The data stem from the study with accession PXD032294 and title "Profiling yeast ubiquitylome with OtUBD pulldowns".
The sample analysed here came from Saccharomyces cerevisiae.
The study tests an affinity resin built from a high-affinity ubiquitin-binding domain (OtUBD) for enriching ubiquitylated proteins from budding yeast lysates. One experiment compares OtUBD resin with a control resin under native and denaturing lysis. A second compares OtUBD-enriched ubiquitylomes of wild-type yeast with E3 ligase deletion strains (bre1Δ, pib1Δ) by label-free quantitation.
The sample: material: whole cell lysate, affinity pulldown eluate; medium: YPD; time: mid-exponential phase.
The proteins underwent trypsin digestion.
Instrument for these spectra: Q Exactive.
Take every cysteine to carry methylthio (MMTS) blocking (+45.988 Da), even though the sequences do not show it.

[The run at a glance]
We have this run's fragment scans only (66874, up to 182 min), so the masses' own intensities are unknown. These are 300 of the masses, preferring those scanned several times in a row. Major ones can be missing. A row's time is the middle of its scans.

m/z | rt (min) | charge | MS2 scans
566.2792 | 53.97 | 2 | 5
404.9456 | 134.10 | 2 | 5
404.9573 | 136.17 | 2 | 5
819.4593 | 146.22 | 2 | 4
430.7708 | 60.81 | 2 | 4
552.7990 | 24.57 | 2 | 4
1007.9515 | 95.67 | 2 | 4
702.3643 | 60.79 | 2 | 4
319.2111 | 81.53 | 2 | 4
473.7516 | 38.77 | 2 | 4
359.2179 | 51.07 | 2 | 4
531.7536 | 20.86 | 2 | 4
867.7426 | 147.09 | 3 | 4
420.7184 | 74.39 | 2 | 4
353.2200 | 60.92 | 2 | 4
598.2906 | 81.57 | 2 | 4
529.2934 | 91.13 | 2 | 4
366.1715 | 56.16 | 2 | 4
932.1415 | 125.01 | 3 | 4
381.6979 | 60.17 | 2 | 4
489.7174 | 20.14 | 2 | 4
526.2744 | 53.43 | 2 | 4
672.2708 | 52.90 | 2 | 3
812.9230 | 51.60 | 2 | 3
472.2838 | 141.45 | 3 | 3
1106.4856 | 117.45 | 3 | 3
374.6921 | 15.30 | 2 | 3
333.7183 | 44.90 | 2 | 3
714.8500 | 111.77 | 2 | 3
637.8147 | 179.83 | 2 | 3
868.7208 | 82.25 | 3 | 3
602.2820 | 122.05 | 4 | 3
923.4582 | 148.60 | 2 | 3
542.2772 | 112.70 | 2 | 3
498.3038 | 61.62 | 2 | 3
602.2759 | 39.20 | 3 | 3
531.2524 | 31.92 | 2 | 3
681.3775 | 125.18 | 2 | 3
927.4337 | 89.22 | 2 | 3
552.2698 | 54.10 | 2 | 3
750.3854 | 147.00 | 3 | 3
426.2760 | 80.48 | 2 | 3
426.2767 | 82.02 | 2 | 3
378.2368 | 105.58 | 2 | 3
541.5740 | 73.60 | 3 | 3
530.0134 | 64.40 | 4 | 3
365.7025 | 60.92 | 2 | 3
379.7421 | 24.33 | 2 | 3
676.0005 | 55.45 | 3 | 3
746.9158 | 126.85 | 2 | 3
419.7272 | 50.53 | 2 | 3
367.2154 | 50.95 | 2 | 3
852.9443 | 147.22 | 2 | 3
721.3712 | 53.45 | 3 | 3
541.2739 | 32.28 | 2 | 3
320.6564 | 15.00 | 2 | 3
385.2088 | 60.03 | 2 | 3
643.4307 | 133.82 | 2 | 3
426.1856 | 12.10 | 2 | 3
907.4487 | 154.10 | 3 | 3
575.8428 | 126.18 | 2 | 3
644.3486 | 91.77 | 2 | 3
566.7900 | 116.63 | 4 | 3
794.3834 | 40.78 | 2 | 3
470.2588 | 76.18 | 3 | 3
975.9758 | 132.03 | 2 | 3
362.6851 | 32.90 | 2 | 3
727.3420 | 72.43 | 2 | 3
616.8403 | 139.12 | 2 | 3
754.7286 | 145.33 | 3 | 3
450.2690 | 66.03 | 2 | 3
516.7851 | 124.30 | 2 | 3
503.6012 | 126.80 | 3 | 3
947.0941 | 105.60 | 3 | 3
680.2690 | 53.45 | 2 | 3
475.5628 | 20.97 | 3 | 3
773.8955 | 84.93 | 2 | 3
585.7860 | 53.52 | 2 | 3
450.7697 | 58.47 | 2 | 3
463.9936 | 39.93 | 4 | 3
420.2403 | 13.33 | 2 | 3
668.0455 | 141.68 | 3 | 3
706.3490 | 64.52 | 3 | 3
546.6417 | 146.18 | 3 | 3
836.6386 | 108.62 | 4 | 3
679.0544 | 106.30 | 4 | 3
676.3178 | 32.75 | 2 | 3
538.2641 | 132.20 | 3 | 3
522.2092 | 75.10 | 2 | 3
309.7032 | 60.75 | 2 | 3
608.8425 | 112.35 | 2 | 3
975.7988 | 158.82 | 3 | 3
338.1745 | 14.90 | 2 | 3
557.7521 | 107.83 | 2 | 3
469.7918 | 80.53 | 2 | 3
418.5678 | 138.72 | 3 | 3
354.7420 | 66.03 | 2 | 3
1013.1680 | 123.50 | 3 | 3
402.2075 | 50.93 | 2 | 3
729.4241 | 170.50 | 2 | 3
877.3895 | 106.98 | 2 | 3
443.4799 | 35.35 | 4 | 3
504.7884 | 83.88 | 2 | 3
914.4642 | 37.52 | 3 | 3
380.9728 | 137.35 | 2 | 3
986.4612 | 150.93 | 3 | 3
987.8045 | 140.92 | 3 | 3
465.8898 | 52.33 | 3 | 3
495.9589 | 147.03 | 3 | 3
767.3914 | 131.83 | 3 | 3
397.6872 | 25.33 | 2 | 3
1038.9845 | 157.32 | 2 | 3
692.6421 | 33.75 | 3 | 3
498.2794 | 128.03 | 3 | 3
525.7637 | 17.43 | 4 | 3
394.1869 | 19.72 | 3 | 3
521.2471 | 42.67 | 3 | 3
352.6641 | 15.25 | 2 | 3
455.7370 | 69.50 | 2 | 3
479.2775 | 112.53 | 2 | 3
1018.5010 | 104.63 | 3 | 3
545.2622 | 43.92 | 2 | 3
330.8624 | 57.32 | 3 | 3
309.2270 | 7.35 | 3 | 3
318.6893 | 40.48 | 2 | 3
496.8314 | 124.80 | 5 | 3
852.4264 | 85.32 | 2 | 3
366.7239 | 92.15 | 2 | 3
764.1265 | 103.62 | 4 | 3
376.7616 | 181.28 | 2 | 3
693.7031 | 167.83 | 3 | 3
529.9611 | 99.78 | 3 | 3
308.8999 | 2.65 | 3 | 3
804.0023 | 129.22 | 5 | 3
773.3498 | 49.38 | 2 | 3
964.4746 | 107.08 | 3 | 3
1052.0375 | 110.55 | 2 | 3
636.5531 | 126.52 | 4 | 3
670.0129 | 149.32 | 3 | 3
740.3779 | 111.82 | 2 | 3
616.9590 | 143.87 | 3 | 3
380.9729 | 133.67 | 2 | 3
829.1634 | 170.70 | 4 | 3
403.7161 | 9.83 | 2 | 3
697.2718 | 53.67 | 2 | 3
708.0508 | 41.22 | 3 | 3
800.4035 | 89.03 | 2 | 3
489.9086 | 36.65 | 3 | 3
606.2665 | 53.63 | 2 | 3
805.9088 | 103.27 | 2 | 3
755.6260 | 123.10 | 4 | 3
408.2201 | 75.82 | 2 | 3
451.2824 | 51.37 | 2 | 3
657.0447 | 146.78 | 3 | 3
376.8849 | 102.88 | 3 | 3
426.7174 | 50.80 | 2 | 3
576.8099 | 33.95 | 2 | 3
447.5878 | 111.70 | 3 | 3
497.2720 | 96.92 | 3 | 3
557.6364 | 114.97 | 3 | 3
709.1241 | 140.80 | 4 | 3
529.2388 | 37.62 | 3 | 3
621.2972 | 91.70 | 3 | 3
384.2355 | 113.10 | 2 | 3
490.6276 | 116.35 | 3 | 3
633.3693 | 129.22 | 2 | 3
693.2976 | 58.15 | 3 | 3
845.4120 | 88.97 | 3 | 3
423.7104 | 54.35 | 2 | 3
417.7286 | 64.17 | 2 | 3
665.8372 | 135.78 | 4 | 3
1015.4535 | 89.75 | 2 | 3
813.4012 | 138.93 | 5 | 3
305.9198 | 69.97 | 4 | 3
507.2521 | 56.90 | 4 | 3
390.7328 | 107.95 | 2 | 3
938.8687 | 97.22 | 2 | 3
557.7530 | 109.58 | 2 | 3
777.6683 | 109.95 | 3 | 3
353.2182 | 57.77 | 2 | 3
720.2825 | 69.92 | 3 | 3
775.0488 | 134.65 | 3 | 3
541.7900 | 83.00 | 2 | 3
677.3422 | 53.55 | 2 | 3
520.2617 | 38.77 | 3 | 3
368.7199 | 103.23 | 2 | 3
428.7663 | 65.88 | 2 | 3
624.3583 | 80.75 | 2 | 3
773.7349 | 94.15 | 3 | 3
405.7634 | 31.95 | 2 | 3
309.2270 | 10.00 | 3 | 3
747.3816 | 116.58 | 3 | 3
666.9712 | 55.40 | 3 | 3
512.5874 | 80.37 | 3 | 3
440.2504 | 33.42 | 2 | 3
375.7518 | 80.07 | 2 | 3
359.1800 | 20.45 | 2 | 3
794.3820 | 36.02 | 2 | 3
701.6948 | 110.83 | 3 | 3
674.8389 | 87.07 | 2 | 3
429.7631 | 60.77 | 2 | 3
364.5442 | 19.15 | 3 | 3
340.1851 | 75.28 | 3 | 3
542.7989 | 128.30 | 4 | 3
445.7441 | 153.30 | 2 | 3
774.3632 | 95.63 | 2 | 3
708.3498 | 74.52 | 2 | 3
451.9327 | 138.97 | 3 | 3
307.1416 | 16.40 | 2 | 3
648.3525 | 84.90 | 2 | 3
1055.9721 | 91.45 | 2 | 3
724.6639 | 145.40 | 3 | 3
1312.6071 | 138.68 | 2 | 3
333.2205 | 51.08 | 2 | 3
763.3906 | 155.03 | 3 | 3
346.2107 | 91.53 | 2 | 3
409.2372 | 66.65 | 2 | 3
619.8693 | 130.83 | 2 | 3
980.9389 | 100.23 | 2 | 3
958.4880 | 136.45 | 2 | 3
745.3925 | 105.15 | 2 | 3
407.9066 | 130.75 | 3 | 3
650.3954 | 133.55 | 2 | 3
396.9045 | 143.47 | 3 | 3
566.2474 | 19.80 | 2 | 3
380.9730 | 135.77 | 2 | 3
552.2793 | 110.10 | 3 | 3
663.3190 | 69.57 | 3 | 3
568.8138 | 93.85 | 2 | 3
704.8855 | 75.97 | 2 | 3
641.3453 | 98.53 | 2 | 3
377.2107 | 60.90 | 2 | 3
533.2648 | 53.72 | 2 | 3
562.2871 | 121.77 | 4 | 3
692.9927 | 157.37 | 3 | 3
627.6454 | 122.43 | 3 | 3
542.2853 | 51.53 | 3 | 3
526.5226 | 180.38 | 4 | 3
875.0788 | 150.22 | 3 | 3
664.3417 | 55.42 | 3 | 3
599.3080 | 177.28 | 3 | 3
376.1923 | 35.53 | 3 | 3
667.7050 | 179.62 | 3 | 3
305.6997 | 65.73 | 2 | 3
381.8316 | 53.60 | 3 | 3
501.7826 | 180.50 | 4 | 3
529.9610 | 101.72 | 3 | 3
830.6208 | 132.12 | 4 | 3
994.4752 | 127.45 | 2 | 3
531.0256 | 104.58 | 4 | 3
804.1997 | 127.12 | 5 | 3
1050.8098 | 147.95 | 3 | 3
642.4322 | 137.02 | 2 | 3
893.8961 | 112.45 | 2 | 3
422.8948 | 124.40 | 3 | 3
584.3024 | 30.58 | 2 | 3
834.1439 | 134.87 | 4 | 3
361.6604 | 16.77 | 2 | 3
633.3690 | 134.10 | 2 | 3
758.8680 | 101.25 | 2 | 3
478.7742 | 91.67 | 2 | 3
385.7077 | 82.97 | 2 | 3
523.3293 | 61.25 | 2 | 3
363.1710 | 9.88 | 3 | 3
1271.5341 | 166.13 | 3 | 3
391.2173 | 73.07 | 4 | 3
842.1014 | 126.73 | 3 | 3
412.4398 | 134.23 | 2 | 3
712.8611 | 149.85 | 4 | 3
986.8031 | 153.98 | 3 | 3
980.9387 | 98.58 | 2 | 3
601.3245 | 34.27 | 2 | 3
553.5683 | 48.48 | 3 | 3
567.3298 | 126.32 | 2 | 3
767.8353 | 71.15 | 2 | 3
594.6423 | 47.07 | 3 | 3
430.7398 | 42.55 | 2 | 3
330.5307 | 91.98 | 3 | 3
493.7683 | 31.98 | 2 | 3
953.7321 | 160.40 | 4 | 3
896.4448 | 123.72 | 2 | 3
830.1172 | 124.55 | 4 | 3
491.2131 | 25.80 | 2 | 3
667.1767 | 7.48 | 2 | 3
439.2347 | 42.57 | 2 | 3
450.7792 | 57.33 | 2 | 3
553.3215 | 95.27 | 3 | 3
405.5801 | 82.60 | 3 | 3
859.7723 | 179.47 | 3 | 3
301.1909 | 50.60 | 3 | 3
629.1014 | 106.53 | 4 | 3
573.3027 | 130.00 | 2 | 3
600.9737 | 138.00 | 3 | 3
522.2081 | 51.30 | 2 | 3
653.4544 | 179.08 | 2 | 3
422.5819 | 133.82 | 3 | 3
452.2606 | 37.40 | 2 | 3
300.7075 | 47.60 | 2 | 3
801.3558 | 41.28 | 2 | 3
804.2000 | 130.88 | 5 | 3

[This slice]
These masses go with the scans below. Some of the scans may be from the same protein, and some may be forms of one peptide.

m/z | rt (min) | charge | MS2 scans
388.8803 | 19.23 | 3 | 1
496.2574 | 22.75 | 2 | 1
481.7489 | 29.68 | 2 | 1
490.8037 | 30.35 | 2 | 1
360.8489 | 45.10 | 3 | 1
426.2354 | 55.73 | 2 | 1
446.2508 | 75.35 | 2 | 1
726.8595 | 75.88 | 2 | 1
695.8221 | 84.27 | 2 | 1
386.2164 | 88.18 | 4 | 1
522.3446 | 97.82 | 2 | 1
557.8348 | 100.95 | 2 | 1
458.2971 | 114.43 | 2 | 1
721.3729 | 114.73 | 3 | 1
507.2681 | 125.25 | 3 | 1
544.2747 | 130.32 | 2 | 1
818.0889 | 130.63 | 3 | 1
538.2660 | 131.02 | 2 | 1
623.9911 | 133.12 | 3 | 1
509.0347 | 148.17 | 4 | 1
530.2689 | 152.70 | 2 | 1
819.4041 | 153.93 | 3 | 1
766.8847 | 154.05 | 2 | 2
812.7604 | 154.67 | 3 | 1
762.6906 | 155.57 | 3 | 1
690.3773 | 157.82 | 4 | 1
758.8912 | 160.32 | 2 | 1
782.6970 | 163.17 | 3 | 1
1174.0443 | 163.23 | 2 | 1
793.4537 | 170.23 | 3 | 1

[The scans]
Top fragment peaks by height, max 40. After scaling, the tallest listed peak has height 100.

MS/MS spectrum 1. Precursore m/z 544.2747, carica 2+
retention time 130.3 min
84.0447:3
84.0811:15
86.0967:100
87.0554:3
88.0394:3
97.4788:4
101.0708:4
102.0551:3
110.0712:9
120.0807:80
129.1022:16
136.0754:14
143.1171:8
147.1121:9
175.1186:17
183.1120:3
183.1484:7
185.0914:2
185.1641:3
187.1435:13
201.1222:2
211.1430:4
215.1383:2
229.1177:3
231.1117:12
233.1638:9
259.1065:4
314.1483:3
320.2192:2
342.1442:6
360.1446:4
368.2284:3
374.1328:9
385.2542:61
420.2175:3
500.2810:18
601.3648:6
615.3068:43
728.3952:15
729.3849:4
Hits:
  (pyro)-QTFLDDPLR, probability 0.99
Source protein: CCA tRNA nucleotidyltransferase, mitochondrial (CCA1, P21269)
Peak identities: y(1) (175.12), y(3) (385.25), y(4) (500.28), y(5) (615.31), y(6) (728.40), y(3)-NH3 (368.23), b(3)-H2O (342.14), a(1) (84.04), a(2) (185.09), int PL-CO (183.15), int LD-CO (201.12), int PL (211.14), int LD (229.12), Imm-L/I (86.10), Imm-D (88.04), Imm-Q (101.07), Imm-F (120.08)

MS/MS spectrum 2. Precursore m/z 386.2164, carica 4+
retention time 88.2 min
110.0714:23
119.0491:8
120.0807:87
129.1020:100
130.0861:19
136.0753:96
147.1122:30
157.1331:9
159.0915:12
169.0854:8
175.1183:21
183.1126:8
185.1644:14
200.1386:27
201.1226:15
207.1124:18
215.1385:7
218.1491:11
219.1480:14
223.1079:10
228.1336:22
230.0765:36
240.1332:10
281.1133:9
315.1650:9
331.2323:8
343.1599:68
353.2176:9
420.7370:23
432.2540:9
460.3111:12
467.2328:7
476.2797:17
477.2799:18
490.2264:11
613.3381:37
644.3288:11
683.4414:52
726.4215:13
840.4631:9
Hits:
  NDIFVINIHSNKK, probability 0.99
Source protein: Aspartokinase (HOM3, P10869)
Peak identities: y(1) (147.11), y(4) (476.28), y(5) (613.34), y(6) (726.42), y(7) (840.46), y(7)^2 (420.74), y(8)^2 (477.28), b(2) (230.08), b(3) (343.16), b(4) (490.23), y(1)-H2O (129.10), y(1)-NH3 (130.09), a(3) (315.17), int IN-CO (200.14), int IN (228.13), int HSNK (467.23), Imm-H (110.07), Imm-F (120.08)

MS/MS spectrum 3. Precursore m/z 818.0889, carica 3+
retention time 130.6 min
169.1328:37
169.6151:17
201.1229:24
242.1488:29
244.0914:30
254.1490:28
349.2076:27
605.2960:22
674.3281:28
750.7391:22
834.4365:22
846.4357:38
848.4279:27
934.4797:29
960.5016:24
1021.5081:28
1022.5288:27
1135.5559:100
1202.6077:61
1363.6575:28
Hits:
  TKDM(ox)LQLIQDINSTENQLTTK picked at isotope +2, probability 0.90
Source protein: Nucleus-vacuole junction protein 2 (NVJ2, Q06833)
Peak identities: y(3) (349.21), y(8) (934.48), y(9) (1021.51), y(10) (1135.56), y(12) (1363.66), b(5) (605.30), b(7) (846.44), b(10) (1202.61), int LQ (242.15), int QD (244.09)

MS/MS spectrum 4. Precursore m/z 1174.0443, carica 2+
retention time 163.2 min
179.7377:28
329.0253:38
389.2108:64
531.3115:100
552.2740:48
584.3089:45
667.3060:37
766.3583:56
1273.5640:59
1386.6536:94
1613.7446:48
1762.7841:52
Hits:
  VEQNICNLLNDYTDLYNQK picked at isotope +1, probability 0.90
Source protein: CCA tRNA nucleotidyltransferase, mitochondrial (CCA1, P21269)
Peak identities: y(3) (389.21), y(4) (552.27), y(10) (1273.56), y(11) (1386.65), y(14) (1762.78), b(5) (584.31)

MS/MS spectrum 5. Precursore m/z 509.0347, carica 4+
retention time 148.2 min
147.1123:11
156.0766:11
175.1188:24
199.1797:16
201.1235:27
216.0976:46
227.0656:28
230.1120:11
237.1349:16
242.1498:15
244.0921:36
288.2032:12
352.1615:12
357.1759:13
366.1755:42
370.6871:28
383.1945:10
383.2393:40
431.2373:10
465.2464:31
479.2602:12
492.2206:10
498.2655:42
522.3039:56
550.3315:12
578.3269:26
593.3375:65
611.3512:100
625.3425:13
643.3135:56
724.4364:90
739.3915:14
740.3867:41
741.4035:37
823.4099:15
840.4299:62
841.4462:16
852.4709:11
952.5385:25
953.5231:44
Hits:
  TNVAHFGLIQDIIIDHVK, probability 0.99
Source protein: E3 ubiquitin-protein ligase PEP5 (PEP5, P12868)
Peak identities: y(1) (147.11), y(3) (383.24), y(4) (498.27), y(5) (611.35), y(6) (724.44), y(6)^3 (242.15), y(8) (952.54), b(2) (216.10), b(8) (840.43), b(9) (953.52), y(5)-H2O (593.34), b(8)-NH3 (823.41), int HV (237.13), int QD (244.09), int DHV (352.16), int IQD (357.18), int IDH (366.18), int IDHV (465.25), int IIDH (479.26)

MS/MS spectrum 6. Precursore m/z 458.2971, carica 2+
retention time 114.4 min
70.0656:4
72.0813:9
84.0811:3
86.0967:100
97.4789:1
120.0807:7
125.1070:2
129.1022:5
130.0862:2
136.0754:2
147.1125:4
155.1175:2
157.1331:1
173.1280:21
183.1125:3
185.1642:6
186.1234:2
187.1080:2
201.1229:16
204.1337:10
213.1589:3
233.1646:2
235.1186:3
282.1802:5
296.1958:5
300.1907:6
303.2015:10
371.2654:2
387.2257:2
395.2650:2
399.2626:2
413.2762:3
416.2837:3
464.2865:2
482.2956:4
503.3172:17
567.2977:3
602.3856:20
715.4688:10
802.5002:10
Hits:
  LSIVSLVGK, probability 0.99
Source protein: Aspartokinase (HOM3, P10869)
Peak identities: y(1) (147.11), y(2) (204.13), y(3) (303.20), y(4) (416.28), y(5) (503.32), y(6) (602.39), y(7) (715.47), y(8) (802.50), b(2) (201.12), b(4) (413.28), y(1)-H2O (129.10), y(1)-NH3 (130.09), y(2)-H2O (186.12), y(2)-NH3 (187.11), y(4)-NH3 (399.26), b(2)-H2O (183.11), b(3)-H2O (296.20), b(4)-H2O (395.27), b(5)-H2O (482.30), a(2) (173.13), int IV-CO (185.16), int IV (213.16), int SIV-H2O (282.18), int SIV (300.19), int SIVS (387.23), Imm-V (72.08), Imm-K-NH3 (84.08), Imm-L/I (86.10)

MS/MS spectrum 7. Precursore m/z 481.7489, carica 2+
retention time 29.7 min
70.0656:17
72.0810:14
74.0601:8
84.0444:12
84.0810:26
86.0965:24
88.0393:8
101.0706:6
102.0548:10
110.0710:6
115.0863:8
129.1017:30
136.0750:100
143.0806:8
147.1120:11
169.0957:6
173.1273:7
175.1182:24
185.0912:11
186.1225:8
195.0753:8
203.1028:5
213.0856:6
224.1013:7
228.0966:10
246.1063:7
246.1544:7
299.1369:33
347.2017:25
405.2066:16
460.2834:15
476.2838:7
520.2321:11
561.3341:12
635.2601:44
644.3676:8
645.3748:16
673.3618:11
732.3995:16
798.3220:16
Hits:
  ETGNTLTAR, probability 0.99
Source protein: Putative 2-hydroxyacid dehydrogenase YGL185C (YGL185C, P53100)
Peak identities: y(1) (175.12), y(2) (246.15), y(3) (347.20), y(4) (460.28), y(5) (561.33), y(7) (732.40), b(2)-H2O (213.09), a(1) (102.05), a(2) (203.10), Imm-T (74.06), Imm-E-H2O (84.04), Imm-L/I (86.10)

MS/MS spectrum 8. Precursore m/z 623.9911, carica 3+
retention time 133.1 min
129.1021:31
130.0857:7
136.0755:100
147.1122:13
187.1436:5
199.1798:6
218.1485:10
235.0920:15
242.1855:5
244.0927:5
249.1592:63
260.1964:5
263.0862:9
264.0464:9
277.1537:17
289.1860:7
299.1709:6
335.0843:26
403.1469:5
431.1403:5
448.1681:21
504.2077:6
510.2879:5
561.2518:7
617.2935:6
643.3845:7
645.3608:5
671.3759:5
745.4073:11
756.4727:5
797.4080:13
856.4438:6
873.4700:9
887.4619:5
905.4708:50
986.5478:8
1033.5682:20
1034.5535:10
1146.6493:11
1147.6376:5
Hits:
  YLCNALIKPYNEIAAK, probability 0.99
Source protein: 5'-deoxynucleotidase YBR242W (YBR242W, P38331)
Peak identities: y(1) (147.11), y(2) (218.15), y(3) (289.19), y(6) (645.36), y(8) (905.47), y(9) (1033.57), y(10) (1146.65), y(14)^2 (797.41), b(2) (277.15), y(1)-H2O (129.10), y(1)-NH3 (130.09), y(8)-H2O (887.46), a(2) (249.16), int LC-CO (235.09), int IK (242.19), int NE (244.09), int LC (263.09), int CN (264.05), int NAL (299.17), int CNA (335.08), int LCNA (448.17), int PYNE (504.21), int PYNEI (617.29), Imm-Y (136.08)

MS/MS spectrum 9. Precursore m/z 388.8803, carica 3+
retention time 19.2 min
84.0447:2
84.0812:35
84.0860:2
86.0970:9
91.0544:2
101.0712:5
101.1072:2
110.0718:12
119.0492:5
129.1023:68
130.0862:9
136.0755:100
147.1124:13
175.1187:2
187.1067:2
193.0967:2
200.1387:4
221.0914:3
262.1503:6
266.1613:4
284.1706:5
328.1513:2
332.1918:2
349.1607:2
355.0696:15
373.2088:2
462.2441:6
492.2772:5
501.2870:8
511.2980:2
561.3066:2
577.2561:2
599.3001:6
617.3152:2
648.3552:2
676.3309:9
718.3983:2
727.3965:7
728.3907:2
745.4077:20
Hits:
  YGAKPHNIHK, probability 0.99
Source protein: CCA tRNA nucleotidyltransferase, mitochondrial (CCA1, P21269)
Peak identities: y(1) (147.11), y(2) (284.17), y(4) (511.30), y(5) (648.36), y(6) (745.41), y(6)^2 (373.21), y(9)^2 (501.29), b(2) (221.09), y(1)-H2O (129.10), y(1)-NH3 (130.09), y(2)-H2O (266.16), a(2) (193.10), int AK (200.14), int PHN (349.16), int PHNI (462.24), int PHNIH (599.30), Imm-K-NH3 (84.08), Imm-L/I (86.10), Imm-K (101.11), Imm-H (110.07), Imm-Y (136.08)

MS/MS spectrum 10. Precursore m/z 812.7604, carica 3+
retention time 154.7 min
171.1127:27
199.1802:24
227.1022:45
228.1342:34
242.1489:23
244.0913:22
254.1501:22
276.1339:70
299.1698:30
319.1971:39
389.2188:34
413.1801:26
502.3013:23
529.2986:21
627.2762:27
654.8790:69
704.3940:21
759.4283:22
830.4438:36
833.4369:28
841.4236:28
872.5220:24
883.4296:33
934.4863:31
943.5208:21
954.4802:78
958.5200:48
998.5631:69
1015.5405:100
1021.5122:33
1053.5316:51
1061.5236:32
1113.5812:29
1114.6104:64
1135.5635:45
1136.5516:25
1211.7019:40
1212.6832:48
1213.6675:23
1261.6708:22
Hits:
  TKDMLQLIQDINSTENQLTTK picked at isotope +2, probability 0.90
Source protein: Nucleus-vacuole junction protein 2 (NVJ2, Q06833)
Peak identities: y(6) (704.39), y(7) (833.44), y(8) (934.49), y(9) (1021.51), y(10) (1135.56), b(7) (830.44), b(8) (943.52)
Probable co-eluting peptide: FQILSQDTQIFVGPDIQSTIGK, 3+, precursor 812.43. Ions: b(2) (276.13), b(3) (389.22), b(4) (502.30), y(9) (958.52), y(10) (1015.54), b(9) (1061.52), y(11) (1114.61), y(12) (1261.67)

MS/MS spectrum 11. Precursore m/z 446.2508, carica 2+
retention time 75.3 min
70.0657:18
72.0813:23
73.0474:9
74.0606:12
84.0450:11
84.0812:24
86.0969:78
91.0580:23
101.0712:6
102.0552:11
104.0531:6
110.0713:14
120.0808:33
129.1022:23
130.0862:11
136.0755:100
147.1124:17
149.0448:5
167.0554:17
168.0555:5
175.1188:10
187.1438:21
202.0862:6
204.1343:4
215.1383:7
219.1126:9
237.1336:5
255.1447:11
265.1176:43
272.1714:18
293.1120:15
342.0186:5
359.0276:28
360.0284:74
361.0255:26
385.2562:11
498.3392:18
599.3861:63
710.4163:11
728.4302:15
Hits:
  YETLLPR, probability 0.98
Source protein: Alpha-1,3-mannosyltransferase MNN1 (MNN1, P39106)
Peak identities: y(1) (175.12), y(2) (272.17), y(3) (385.26), y(4) (498.34), y(5) (599.39), y(6) (728.43), b(2) (293.11), y(2)-NH3 (255.14), y(6)-H2O (710.42), a(2) (265.12), int TL-CO (187.14), int TL (215.14), Imm-P (70.07), Imm-T (74.06), Imm-E-H2O (84.05), Imm-L/I (86.10), Imm-E (102.06), Imm-Y (136.08)

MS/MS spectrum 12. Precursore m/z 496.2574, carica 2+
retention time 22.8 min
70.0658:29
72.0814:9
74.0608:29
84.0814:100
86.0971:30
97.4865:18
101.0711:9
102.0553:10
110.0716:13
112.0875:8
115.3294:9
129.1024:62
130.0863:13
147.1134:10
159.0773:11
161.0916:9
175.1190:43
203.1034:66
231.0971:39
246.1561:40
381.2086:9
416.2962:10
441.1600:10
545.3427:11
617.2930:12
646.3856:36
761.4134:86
Hits:
  TEDTEIKR, probability 0.99
Source protein: E3 ubiquitin-protein ligase PEP5 (PEP5, P12868)
Peak identities: y(1) (175.12), y(3) (416.30), y(4) (545.34), y(5) (646.39), y(6) (761.41), y(6)^2 (381.21), b(2) (231.10), a(1) (74.06), a(2) (203.10), Imm-K-NH3 (84.08), Imm-L/I (86.10), Imm-E (102.06), Imm-R-NH3 (112.09)

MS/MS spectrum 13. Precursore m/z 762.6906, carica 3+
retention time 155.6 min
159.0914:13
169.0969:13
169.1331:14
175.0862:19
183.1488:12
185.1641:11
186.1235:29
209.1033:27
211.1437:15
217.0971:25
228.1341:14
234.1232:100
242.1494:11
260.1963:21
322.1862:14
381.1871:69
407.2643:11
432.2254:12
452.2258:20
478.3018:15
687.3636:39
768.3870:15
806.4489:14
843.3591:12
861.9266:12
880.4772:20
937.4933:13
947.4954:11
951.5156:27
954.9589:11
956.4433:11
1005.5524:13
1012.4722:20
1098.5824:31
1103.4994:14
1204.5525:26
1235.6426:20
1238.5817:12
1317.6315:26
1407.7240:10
Hits:
  NFN(deam)GEWETAHFASLSDAFLK picked at isotope +1, probability 0.90
Source protein: CCA tRNA nucleotidyltransferase, mitochondrial (CCA1, P21269)
Peak identities: y(2) (260.20), y(3) (407.26), y(4) (478.30), y(8) (880.48), y(9) (951.52), y(10) (1098.58), y(11) (1235.64), y(13) (1407.72), y(15)^2 (861.93), y(17)^2 (954.96), y(18)^2 (1012.47), y(8)-NH3^2 (432.23), a(2) (234.12), Imm-W (159.09)

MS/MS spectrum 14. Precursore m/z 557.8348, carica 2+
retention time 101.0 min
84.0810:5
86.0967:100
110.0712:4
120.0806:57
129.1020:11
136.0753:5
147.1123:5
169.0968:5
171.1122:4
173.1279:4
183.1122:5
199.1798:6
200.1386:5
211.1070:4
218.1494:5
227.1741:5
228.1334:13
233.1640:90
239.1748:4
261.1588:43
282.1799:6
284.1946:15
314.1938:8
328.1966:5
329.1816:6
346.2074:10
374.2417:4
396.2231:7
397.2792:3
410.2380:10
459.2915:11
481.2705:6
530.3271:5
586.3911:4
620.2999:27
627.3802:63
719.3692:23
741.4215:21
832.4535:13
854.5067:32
Hits:
  FILNPALQAK, probability 0.99
Source protein: Aspartokinase (HOM3, P10869)
Peak identities: y(1) (147.11), y(2) (218.15), y(3) (346.21), y(4) (459.29), y(5) (530.33), y(6) (627.38), y(6)^2 (314.19), y(7) (741.42), y(8) (854.51), b(2) (261.16), b(3) (374.24), y(1)-H2O (129.10), y(2)-H2O (200.14), y(3)-H2O (328.20), y(3)-NH3 (329.18), a(2) (233.16), int PA (169.10), int IL-CO (199.18), int IL (227.17), int LN (228.13), int PAL (282.18), int LNPA (396.22), int PALQ (410.24), Imm-K-NH3 (84.08), Imm-L/I (86.10), Imm-F (120.08)

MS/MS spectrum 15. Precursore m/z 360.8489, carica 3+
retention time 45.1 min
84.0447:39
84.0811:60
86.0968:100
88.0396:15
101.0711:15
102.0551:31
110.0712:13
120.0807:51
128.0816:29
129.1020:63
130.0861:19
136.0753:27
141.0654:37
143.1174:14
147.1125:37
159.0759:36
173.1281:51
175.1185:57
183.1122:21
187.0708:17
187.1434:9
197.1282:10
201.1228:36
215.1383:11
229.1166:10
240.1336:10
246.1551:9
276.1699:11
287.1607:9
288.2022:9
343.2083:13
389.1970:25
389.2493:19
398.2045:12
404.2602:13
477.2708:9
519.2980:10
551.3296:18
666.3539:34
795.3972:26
Hits:
  GEVEDFTKR, probability 0.99
Source protein: CCA tRNA nucleotidyltransferase, mitochondrial (CCA1, P21269)
Peak identities: y(1) (175.12), y(3) (404.26), y(4) (551.33), y(4)^2 (276.17), y(5) (666.35), y(6) (795.40), y(6)^2 (398.20), b(2) (187.07), y(6)-H2O^2 (389.20), a(2) (159.08), Imm-E-H2O (84.04), Imm-K-NH3 (84.08), Imm-D (88.04), Imm-E (102.06), Imm-F (120.08)

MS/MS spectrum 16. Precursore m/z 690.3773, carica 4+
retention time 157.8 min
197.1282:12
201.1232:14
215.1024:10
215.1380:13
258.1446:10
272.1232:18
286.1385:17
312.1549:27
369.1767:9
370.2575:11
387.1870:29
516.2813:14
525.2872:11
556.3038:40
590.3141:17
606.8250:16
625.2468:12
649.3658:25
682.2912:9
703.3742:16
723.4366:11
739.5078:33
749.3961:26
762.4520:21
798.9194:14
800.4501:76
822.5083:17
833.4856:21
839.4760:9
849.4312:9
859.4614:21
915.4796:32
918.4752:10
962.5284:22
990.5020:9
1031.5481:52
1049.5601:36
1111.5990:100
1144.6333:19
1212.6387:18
Hits:
  IALVHDIAESLVGDITPVDPIGKEEK, probability 0.90
Source protein: 5'-deoxynucleotidase YBR242W (YBR242W, P38331)
Peak identities: y(5) (590.31), y(7) (800.45), y(8) (915.48), y(10) (1111.60), y(10)^2 (556.30), y(11) (1212.64), y(11)^2 (606.83), y(14)^2 (749.40), y(15)^2 (798.92), b(6) (649.37), b(7) (762.45), b(8) (833.49), b(9) (962.53), b(10) (1049.56), b(10)^2 (525.29), y(2)-H2O (258.14), y(3)-H2O (387.19), y(19)-NH3^2 (990.50), b(10)-H2O (1031.55), b(10)-H2O^2 (516.28), b(11)-H2O (1144.63), int PV (197.13), int SL (201.12), int VD (215.10), int IT (215.14), int VGD (272.12), int GDI (286.14), int PVD (312.15)

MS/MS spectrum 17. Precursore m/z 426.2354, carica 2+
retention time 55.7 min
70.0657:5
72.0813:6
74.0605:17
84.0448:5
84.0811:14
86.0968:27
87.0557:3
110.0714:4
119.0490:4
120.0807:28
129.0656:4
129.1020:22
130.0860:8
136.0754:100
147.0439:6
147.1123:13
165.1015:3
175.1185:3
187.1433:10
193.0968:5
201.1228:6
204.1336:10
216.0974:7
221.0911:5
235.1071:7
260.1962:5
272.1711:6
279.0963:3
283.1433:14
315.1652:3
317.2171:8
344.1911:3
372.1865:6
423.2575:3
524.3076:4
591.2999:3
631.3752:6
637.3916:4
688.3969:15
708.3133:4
Hits:
  YGSNLLGK, probability 0.90
  YGKENIK, probability 0.05
More than one peptide fits the precursor and some of the fragments.
Source protein: ADP-ribose 1''-phosphate phosphatase (POA1, P38218)
Peak identities (top candidate): y(1) (147.11), y(2) (204.13), y(3) (317.22), y(6) (631.38), y(7) (688.40), b(2) (221.09), y(1)-H2O (129.10), y(1)-NH3 (130.09), a(2) (193.10), int SNL (315.17), int GSNL (372.19), Imm-K-NH3 (84.08), Imm-L/I (86.10), Imm-N (87.06), Imm-Y (136.08)

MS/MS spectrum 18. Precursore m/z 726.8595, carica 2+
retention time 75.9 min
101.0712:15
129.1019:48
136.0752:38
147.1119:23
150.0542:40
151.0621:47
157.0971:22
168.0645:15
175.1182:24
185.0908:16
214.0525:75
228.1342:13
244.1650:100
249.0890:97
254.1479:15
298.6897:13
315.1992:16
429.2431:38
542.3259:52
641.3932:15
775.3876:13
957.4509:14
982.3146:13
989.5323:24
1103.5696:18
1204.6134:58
Hits:
  TM(ox)TNSNFVLNAPK, probability 0.99
Source protein: CCA tRNA nucleotidyltransferase, mitochondrial (CCA1, P21269)
Peak identities: y(1) (147.11), y(2) (244.17), y(3) (315.20), y(4) (429.24), y(5) (542.33), y(6) (641.39), y(9) (989.53), y(10) (1103.57), y(11) (1204.61), b(2) (249.09), y(1)-H2O (129.10), b(2)-CH4SO (185.09), int LN (228.13)

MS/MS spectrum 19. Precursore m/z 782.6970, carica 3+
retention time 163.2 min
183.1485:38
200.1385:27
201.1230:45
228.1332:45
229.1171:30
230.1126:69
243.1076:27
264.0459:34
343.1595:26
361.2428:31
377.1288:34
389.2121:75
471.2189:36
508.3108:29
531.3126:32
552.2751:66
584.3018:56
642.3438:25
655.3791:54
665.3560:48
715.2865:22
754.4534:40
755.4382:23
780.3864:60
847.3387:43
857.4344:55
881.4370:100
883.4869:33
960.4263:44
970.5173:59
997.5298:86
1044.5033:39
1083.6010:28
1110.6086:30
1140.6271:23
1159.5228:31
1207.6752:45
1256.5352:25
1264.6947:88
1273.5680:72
Hits:
  VEQNICNLLNDYTDLYNQK, probability 0.99
Source protein: CCA tRNA nucleotidyltransferase, mitochondrial (CCA1, P21269)
Peak identities: y(3) (389.21), y(4) (552.28), y(5) (665.36), y(6) (780.39), y(7) (881.44), y(8) (1044.50), y(9) (1159.52), y(10) (1273.57), b(2) (229.12), b(4) (471.22), b(5) (584.30), b(7) (847.34), b(8) (960.43), y(10)-NH3 (1256.54), b(6)-H2O (715.29), a(2) (201.12), int NI-CO (200.14), int NI (228.13), int QN (243.11), int CN (264.05), int LND (343.16), int NIC (377.13)

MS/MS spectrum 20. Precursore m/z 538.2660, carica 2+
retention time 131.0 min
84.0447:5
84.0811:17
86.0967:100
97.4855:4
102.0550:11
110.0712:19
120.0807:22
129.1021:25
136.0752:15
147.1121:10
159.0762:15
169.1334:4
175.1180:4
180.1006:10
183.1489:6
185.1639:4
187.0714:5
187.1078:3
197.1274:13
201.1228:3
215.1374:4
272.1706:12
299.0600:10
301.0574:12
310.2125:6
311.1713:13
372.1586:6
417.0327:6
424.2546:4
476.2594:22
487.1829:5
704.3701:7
Hits:
  (pyro)-QLM(ox)DLGFPR, probability 0.99
Source protein: DNA damage-inducible protein 1 (DDI1, P40087)
Peak identities: y(1) (175.12), y(2) (272.17), y(4) (476.26), y(6) (704.37), b(3) (372.16), b(4) (487.18), a(1) (84.04), a(2) (197.13), Imm-L/I (86.10), Imm-F (120.08)

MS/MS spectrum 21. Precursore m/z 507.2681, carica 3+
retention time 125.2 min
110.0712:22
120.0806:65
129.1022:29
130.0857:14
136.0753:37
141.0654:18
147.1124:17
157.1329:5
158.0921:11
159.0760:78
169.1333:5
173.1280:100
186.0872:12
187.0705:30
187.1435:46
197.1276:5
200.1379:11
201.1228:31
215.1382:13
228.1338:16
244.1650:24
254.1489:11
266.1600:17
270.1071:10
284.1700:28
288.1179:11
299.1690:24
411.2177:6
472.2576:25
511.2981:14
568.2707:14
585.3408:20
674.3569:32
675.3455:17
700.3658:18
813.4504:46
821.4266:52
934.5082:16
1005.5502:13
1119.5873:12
Hits:
  DATLNALFYNIHK, probability 0.99
Source protein: CCA tRNA nucleotidyltransferase, mitochondrial (CCA1, P21269)
Peak identities: y(1) (147.11), y(2) (284.17), y(4) (511.30), y(5) (674.36), y(6) (821.43), y(6)^2 (411.22), y(7) (934.51), y(8) (1005.55), y(9) (1119.59), b(2) (187.07), b(3) (288.12), y(1)-H2O (129.10), y(1)-NH3 (130.09), y(2)-H2O (266.16), b(3)-H2O (270.11), b(6)-H2O (568.27), a(2) (159.08), int NA-CO (158.09), int NA (186.09), int TL-CO (187.14), int TL-H2O (197.13), int LN-CO (200.14), int TL (215.14), int LN (228.13), int LNA (299.17), Imm-H (110.07), Imm-F (120.08), Imm-Y (136.08)

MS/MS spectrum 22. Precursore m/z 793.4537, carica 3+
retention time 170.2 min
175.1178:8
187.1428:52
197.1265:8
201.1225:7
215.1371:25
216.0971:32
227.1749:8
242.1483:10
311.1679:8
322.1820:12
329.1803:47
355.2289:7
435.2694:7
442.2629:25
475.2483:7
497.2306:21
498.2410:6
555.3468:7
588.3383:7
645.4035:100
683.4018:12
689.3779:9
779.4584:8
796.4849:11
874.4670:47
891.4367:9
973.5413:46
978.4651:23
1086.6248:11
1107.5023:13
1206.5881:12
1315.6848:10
Hits:
  SQLILQIPGLNDLVNDPLLFR, probability 0.99
Source protein: DNA damage-inducible protein 1 (DDI1, P40087)
Peak identities: y(1) (175.12), y(2) (322.18), y(3) (435.27), y(5) (645.40), y(7) (874.47), y(8) (973.54), y(9) (1086.62), y(11) (1315.68), b(2) (216.10), b(3) (329.18), b(4) (442.26), b(5) (555.35), b(6) (683.40), b(7) (796.48), b(3)-H2O (311.17), b(7)-NH3 (779.46), int LI (227.17), int QL (242.15), int QLI (355.23), int PGLND (497.23)

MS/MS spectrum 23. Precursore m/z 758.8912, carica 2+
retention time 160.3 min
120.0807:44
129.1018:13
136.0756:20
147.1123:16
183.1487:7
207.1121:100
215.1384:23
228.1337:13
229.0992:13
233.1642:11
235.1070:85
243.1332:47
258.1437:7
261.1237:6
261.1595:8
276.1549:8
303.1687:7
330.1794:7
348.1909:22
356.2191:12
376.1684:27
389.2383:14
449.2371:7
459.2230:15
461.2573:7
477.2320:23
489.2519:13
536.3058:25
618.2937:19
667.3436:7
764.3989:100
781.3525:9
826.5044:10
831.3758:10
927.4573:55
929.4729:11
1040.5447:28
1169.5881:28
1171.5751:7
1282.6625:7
Hits:
  SFIELYPMFLEK, probability 0.99
Source protein: CCA tRNA nucleotidyltransferase, mitochondrial (CCA1, P21269)
Peak identities: y(1) (147.11), y(2) (276.15), y(3) (389.24), y(4) (536.31), y(5) (667.34), y(6) (764.40), y(7) (927.46), y(8) (1040.54), y(9) (1169.59), y(10) (1282.66), b(2) (235.11), b(3) (348.19), b(4) (477.23), y(1)-H2O (129.10), y(2)-H2O (258.14), b(3)-H2O (330.18), b(4)-H2O (459.22), a(2) (207.11), a(4) (449.24), int IE-CO (215.14), int PM (229.10), int FI-CO (233.16), int IE (243.13), int YP (261.12), int FI (261.16), int IEL (356.22), int PMF (376.17), int PMFL (489.25), int PMFLE (618.29), Imm-F (120.08), Imm-Y (136.08)

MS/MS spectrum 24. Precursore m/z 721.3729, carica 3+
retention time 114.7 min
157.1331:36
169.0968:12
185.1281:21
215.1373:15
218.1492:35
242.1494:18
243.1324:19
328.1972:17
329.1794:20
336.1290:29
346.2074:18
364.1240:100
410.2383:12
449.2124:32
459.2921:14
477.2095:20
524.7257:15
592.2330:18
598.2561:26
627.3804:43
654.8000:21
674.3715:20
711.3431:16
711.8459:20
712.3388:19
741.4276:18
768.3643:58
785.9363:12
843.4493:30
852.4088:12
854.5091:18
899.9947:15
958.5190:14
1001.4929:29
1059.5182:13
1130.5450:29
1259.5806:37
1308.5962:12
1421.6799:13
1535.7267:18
Against scan 14, the neutral mass is about 1047.44 Da heavier. Recurring here: that scan's y(2), y(3), y(4), y(6), y(7) and y(8). Shifted by that mass: that scan's b(2) to 1308.60 (b(11) here), b(3) to 1421.68 (b(12) here).
Hits:
  (pyro)-QDHIDNADRFILNPALQAK, probability 0.99
Source protein: Aspartokinase (HOM3, P10869)
Peak identities: y(2) (218.15), y(3) (346.21), y(4) (459.29), y(6) (627.38), y(7) (741.43), y(8) (854.51), y(14)^2 (785.94), y(15)^2 (843.45), y(16)^2 (899.99), b(3) (364.12), b(4) (477.21), b(5) (592.23), b(9)^2 (524.73), b(10)^2 (598.26), b(11) (1308.60), b(11)^2 (654.80), b(12) (1421.68), b(12)^2 (711.34), b(13) (1535.73), b(13)^2 (768.36), b(15)^2 (852.41), y(3)-H2O (328.20), y(3)-NH3 (329.18), a(3) (336.13), a(4) (449.21), int AL-CO (157.13), int PA (169.10), int AL (185.13), int LQ (242.15), int PALQ (410.24), b(12)^2 isotope (711.85)

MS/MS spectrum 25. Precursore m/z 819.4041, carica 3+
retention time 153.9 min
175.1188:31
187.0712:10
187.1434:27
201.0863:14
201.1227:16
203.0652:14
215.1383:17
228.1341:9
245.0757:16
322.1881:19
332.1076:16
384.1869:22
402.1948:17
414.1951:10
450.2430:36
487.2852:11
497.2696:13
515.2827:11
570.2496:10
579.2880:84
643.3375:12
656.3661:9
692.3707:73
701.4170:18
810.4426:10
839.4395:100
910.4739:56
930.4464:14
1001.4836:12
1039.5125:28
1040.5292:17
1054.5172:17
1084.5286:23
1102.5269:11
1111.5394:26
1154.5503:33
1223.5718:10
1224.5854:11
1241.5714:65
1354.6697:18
Hits:
  ISNSIQTDAATLSDEAFIEQFR, probability 0.99
Source protein: DNA damage-inducible protein 1 (DDI1, P40087)
Peak identities: y(1) (175.12), y(2) (322.19), y(3) (450.24), y(4) (579.29), y(5) (692.37), y(6) (839.44), y(7) (910.47), y(8) (1039.51), y(9) (1154.55), y(10) (1241.57), y(11) (1354.67), b(2) (201.12), b(4) (402.19), b(5) (515.28), b(6) (643.34), b(9) (930.45), b(10) (1001.48), b(11) (1102.53), y(10)-H2O (1223.57), b(4)-H2O (384.19), b(5)-H2O (497.27), b(11)-H2O (1084.53), a(5) (487.29), int DA (187.07), int TL-CO (187.14), int EA (201.09), int SD (203.07), int TL (215.14), int DE (245.08), int SDE (332.11), y(10)-H2O isotope (1224.59)

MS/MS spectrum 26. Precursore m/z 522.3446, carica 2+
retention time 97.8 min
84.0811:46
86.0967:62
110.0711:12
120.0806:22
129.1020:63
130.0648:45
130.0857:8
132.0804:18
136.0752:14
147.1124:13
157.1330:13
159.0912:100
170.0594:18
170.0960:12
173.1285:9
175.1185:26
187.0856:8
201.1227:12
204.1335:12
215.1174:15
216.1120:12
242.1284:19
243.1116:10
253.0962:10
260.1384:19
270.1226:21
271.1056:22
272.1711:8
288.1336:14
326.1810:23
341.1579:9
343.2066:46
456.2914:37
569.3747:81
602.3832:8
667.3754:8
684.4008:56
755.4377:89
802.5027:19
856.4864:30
Against scan 6, the neutral mass is about 128.10 Da heavier. The peaks in common include scan 6's y(1), y(2), y(6) and y(8).
Hits:
  KLSIVSLVGK, probability 0.90
Source protein: Aspartokinase (HOM3, P10869)
Peak identities: y(1) (147.11), y(2) (204.13), y(6) (602.38), y(8) (802.50), y(1)-H2O (129.10), y(1)-NH3 (130.09), Imm-K-NH3 (84.08), Imm-L/I (86.10)

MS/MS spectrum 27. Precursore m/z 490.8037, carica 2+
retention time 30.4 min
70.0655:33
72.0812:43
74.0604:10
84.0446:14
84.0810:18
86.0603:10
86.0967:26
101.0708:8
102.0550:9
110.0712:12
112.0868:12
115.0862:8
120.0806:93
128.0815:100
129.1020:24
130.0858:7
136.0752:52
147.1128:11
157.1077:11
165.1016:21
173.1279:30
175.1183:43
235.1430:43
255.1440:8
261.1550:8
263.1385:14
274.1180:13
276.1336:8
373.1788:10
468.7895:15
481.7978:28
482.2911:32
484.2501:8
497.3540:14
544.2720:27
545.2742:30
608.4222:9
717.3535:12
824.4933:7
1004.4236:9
Hits: no confident match

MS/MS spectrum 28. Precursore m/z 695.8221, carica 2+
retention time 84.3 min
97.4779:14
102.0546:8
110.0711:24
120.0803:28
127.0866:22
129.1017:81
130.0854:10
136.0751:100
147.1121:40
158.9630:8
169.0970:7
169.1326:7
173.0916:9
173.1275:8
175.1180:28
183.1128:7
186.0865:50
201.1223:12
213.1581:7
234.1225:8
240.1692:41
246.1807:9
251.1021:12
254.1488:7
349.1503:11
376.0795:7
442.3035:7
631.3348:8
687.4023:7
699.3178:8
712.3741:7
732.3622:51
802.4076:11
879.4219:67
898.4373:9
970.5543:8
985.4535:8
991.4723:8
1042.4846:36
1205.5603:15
Hits:
  ANYYFSNENLR, probability 0.99
Source protein: Chromosome instability protein 1 (CIN1, P40987)
Peak identities: y(1) (175.12), y(6) (732.36), y(7) (879.42), y(8) (1042.48), y(9) (1205.56), b(2) (186.09), b(3) (349.15), Imm-E (102.05), Imm-F (120.08), Imm-Y (136.08)

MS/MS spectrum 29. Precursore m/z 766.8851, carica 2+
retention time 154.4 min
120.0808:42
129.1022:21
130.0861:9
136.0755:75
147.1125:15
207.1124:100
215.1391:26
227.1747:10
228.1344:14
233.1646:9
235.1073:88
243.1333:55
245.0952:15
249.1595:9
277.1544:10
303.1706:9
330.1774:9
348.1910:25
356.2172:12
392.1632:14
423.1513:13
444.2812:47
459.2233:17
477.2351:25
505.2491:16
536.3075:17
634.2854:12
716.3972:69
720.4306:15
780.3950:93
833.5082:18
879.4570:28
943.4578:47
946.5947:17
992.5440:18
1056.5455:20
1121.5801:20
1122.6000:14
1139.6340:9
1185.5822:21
Against scan 23, the neutral mass is about 15.99 Da heavier. Shared peaks include scan 23's b(2), b(3), b(4), y(1) and y(4). Shifted by that mass: scan 23's y(6) to 780.40, y(7) to 943.46, y(8) to 1056.55, y(9) to 1185.58.
Hits:
  SFIELYPM(ox)FLEK, probability 0.99
Source protein: CCA tRNA nucleotidyltransferase, mitochondrial (CCA1, P21269)
Peak identities: y(1) (147.11), y(4) (536.31), y(6) (780.40), y(7) (943.46), y(8) (1056.55), y(9) (1185.58), b(2) (235.11), b(3) (348.19), b(4) (477.24), y(1)-H2O (129.10), y(1)-NH3 (130.09), y(6)-CH4SO (716.40), y(7)-CH4SO (879.46), y(8)-CH4SO (992.54), y(9)-CH4SO (1121.58), b(3)-H2O (330.18), b(4)-H2O (459.22), a(2) (207.11), int IE-CO (215.14), int IE (243.13), int PM(ox) (245.10), int LY-CO (249.16), int LY (277.15), int IEL (356.22), int PM(ox)F (392.16), int PM(ox)FL (505.25), int PM(ox)FLE (634.29), Imm-F (120.08), Imm-Y (136.08)

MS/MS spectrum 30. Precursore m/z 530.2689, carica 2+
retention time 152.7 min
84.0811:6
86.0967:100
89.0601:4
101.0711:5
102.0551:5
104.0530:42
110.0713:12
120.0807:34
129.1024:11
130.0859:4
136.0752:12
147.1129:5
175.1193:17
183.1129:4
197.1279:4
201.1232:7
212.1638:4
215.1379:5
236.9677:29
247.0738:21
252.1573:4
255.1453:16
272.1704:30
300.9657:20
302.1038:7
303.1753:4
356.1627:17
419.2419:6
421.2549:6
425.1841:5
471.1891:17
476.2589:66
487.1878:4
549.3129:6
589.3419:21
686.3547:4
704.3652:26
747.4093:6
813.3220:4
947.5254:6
Compared with scan 20, this peptide measures about 15.99 Da lighter. Shared peaks include that scan's y(1), y(2), y(4) and y(6). Moved by the same mass: scan 20's b(3) to 356.16, b(4) to 471.19.
Hits:
  (pyro)-QLMDLGFPR, probability 0.99
Source protein: DNA damage-inducible protein 1 (DDI1, P40087)
Peak identities: y(1) (175.12), y(2) (272.17), y(3) (419.24), y(4) (476.26), y(5) (589.34), y(6) (704.37), b(3) (356.16), b(4) (471.19), y(2)-NH3 (255.15), y(6)-H2O (686.35), a(2) (197.13), int MD (247.07), Imm-L/I (86.10), Imm-Q (101.07), Imm-M (104.05), Imm-F (120.08)

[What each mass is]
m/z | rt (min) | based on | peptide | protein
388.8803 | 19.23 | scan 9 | YGAKPHNIHK | CCA1
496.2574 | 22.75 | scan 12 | TEDTEIKR | PEP5
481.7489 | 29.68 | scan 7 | ETGNTLTAR | YGL185C
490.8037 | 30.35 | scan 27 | unlabelled | -
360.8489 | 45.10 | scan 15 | GEVEDFTKR | CCA1
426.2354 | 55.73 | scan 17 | YGSNLLGK | POA1
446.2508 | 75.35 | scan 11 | YETLLPR | MNN1
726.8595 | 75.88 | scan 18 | TM(ox)TNSNFVLNAPK | CCA1
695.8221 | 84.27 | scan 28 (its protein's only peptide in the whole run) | ANYYFSNENLR | CIN1 (rests on one peptide)
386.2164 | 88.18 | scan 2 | NDIFVINIHSNKK | HOM3
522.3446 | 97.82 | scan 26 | KLSIVSLVGK | HOM3
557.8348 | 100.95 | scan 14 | FILNPALQAK | HOM3
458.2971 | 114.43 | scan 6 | LSIVSLVGK | HOM3
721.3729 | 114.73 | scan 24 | (pyro)-QDHIDNADRFILNPALQAK | HOM3
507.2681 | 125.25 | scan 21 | DATLNALFYNIHK | CCA1
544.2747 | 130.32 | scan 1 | (pyro)-QTFLDDPLR | CCA1
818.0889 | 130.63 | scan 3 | TKDM(ox)LQLIQDINSTENQLTTK picked at isotope +2 | NVJ2
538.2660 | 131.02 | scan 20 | (pyro)-QLM(ox)DLGFPR | DDI1
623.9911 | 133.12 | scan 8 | YLCNALIKPYNEIAAK | YBR242W
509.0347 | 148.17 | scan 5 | TNVAHFGLIQDIIIDHVK | PEP5
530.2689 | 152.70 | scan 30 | (pyro)-QLMDLGFPR | DDI1
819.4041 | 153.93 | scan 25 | ISNSIQTDAATLSDEAFIEQFR | DDI1
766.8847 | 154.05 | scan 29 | SFIELYPM(ox)FLEK | CCA1
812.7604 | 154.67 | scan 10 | TKDMLQLIQDINSTENQLTTK picked at isotope +2 | NVJ2
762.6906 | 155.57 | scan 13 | NFN(deam)GEWETAHFASLSDAFLK picked at isotope +1 | CCA1
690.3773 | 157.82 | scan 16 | IALVHDIAESLVGDITPVDPIGKEEK | YBR242W
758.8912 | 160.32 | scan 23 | SFIELYPMFLEK | CCA1
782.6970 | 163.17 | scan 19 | VEQNICNLLNDYTDLYNQK | CCA1
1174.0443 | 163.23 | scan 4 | VEQNICNLLNDYTDLYNQK picked at isotope +1 | CCA1
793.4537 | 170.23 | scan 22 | SQLILQIPGLNDLVNDPLLFR | DDI1

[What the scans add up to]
- Scans 1, 4, 9, 13, 15, 18, 19, 21, 23 and 29: 8 peptides of CCA tRNA nucleotidyltransferase, mitochondrial (CCA1, P21269). These scans cover residues 17-29, 35-53, 109-118, 173-194, 212-220, 328-339 and 438-457 of its 546 residues.
- Scans 2, 6, 14, 24 and 26: 5 peptides of Aspartokinase (HOM3, P10869). These scans cover residues 91-109, 360-372 and 436-445 of its 527 residues.
- Scans 5 and 12: 2 peptides of E3 ubiquitin-protein ligase PEP5 (PEP5, P12868). These scans cover residues 865-890 of its 1029 residues.
- Scans 8 and 16: 2 peptides of 5'-deoxynucleotidase YBR242W (YBR242W, P38331). These scans cover residues 104-129 and 139-154 of its 238 residues.
- Scans 20, 22, 25 and 30: 3 peptides of DNA damage-inducible protein 1 (DDI1, P40087). These scans cover residues 77-98, 109-129 and 397-405 of its 428 residues.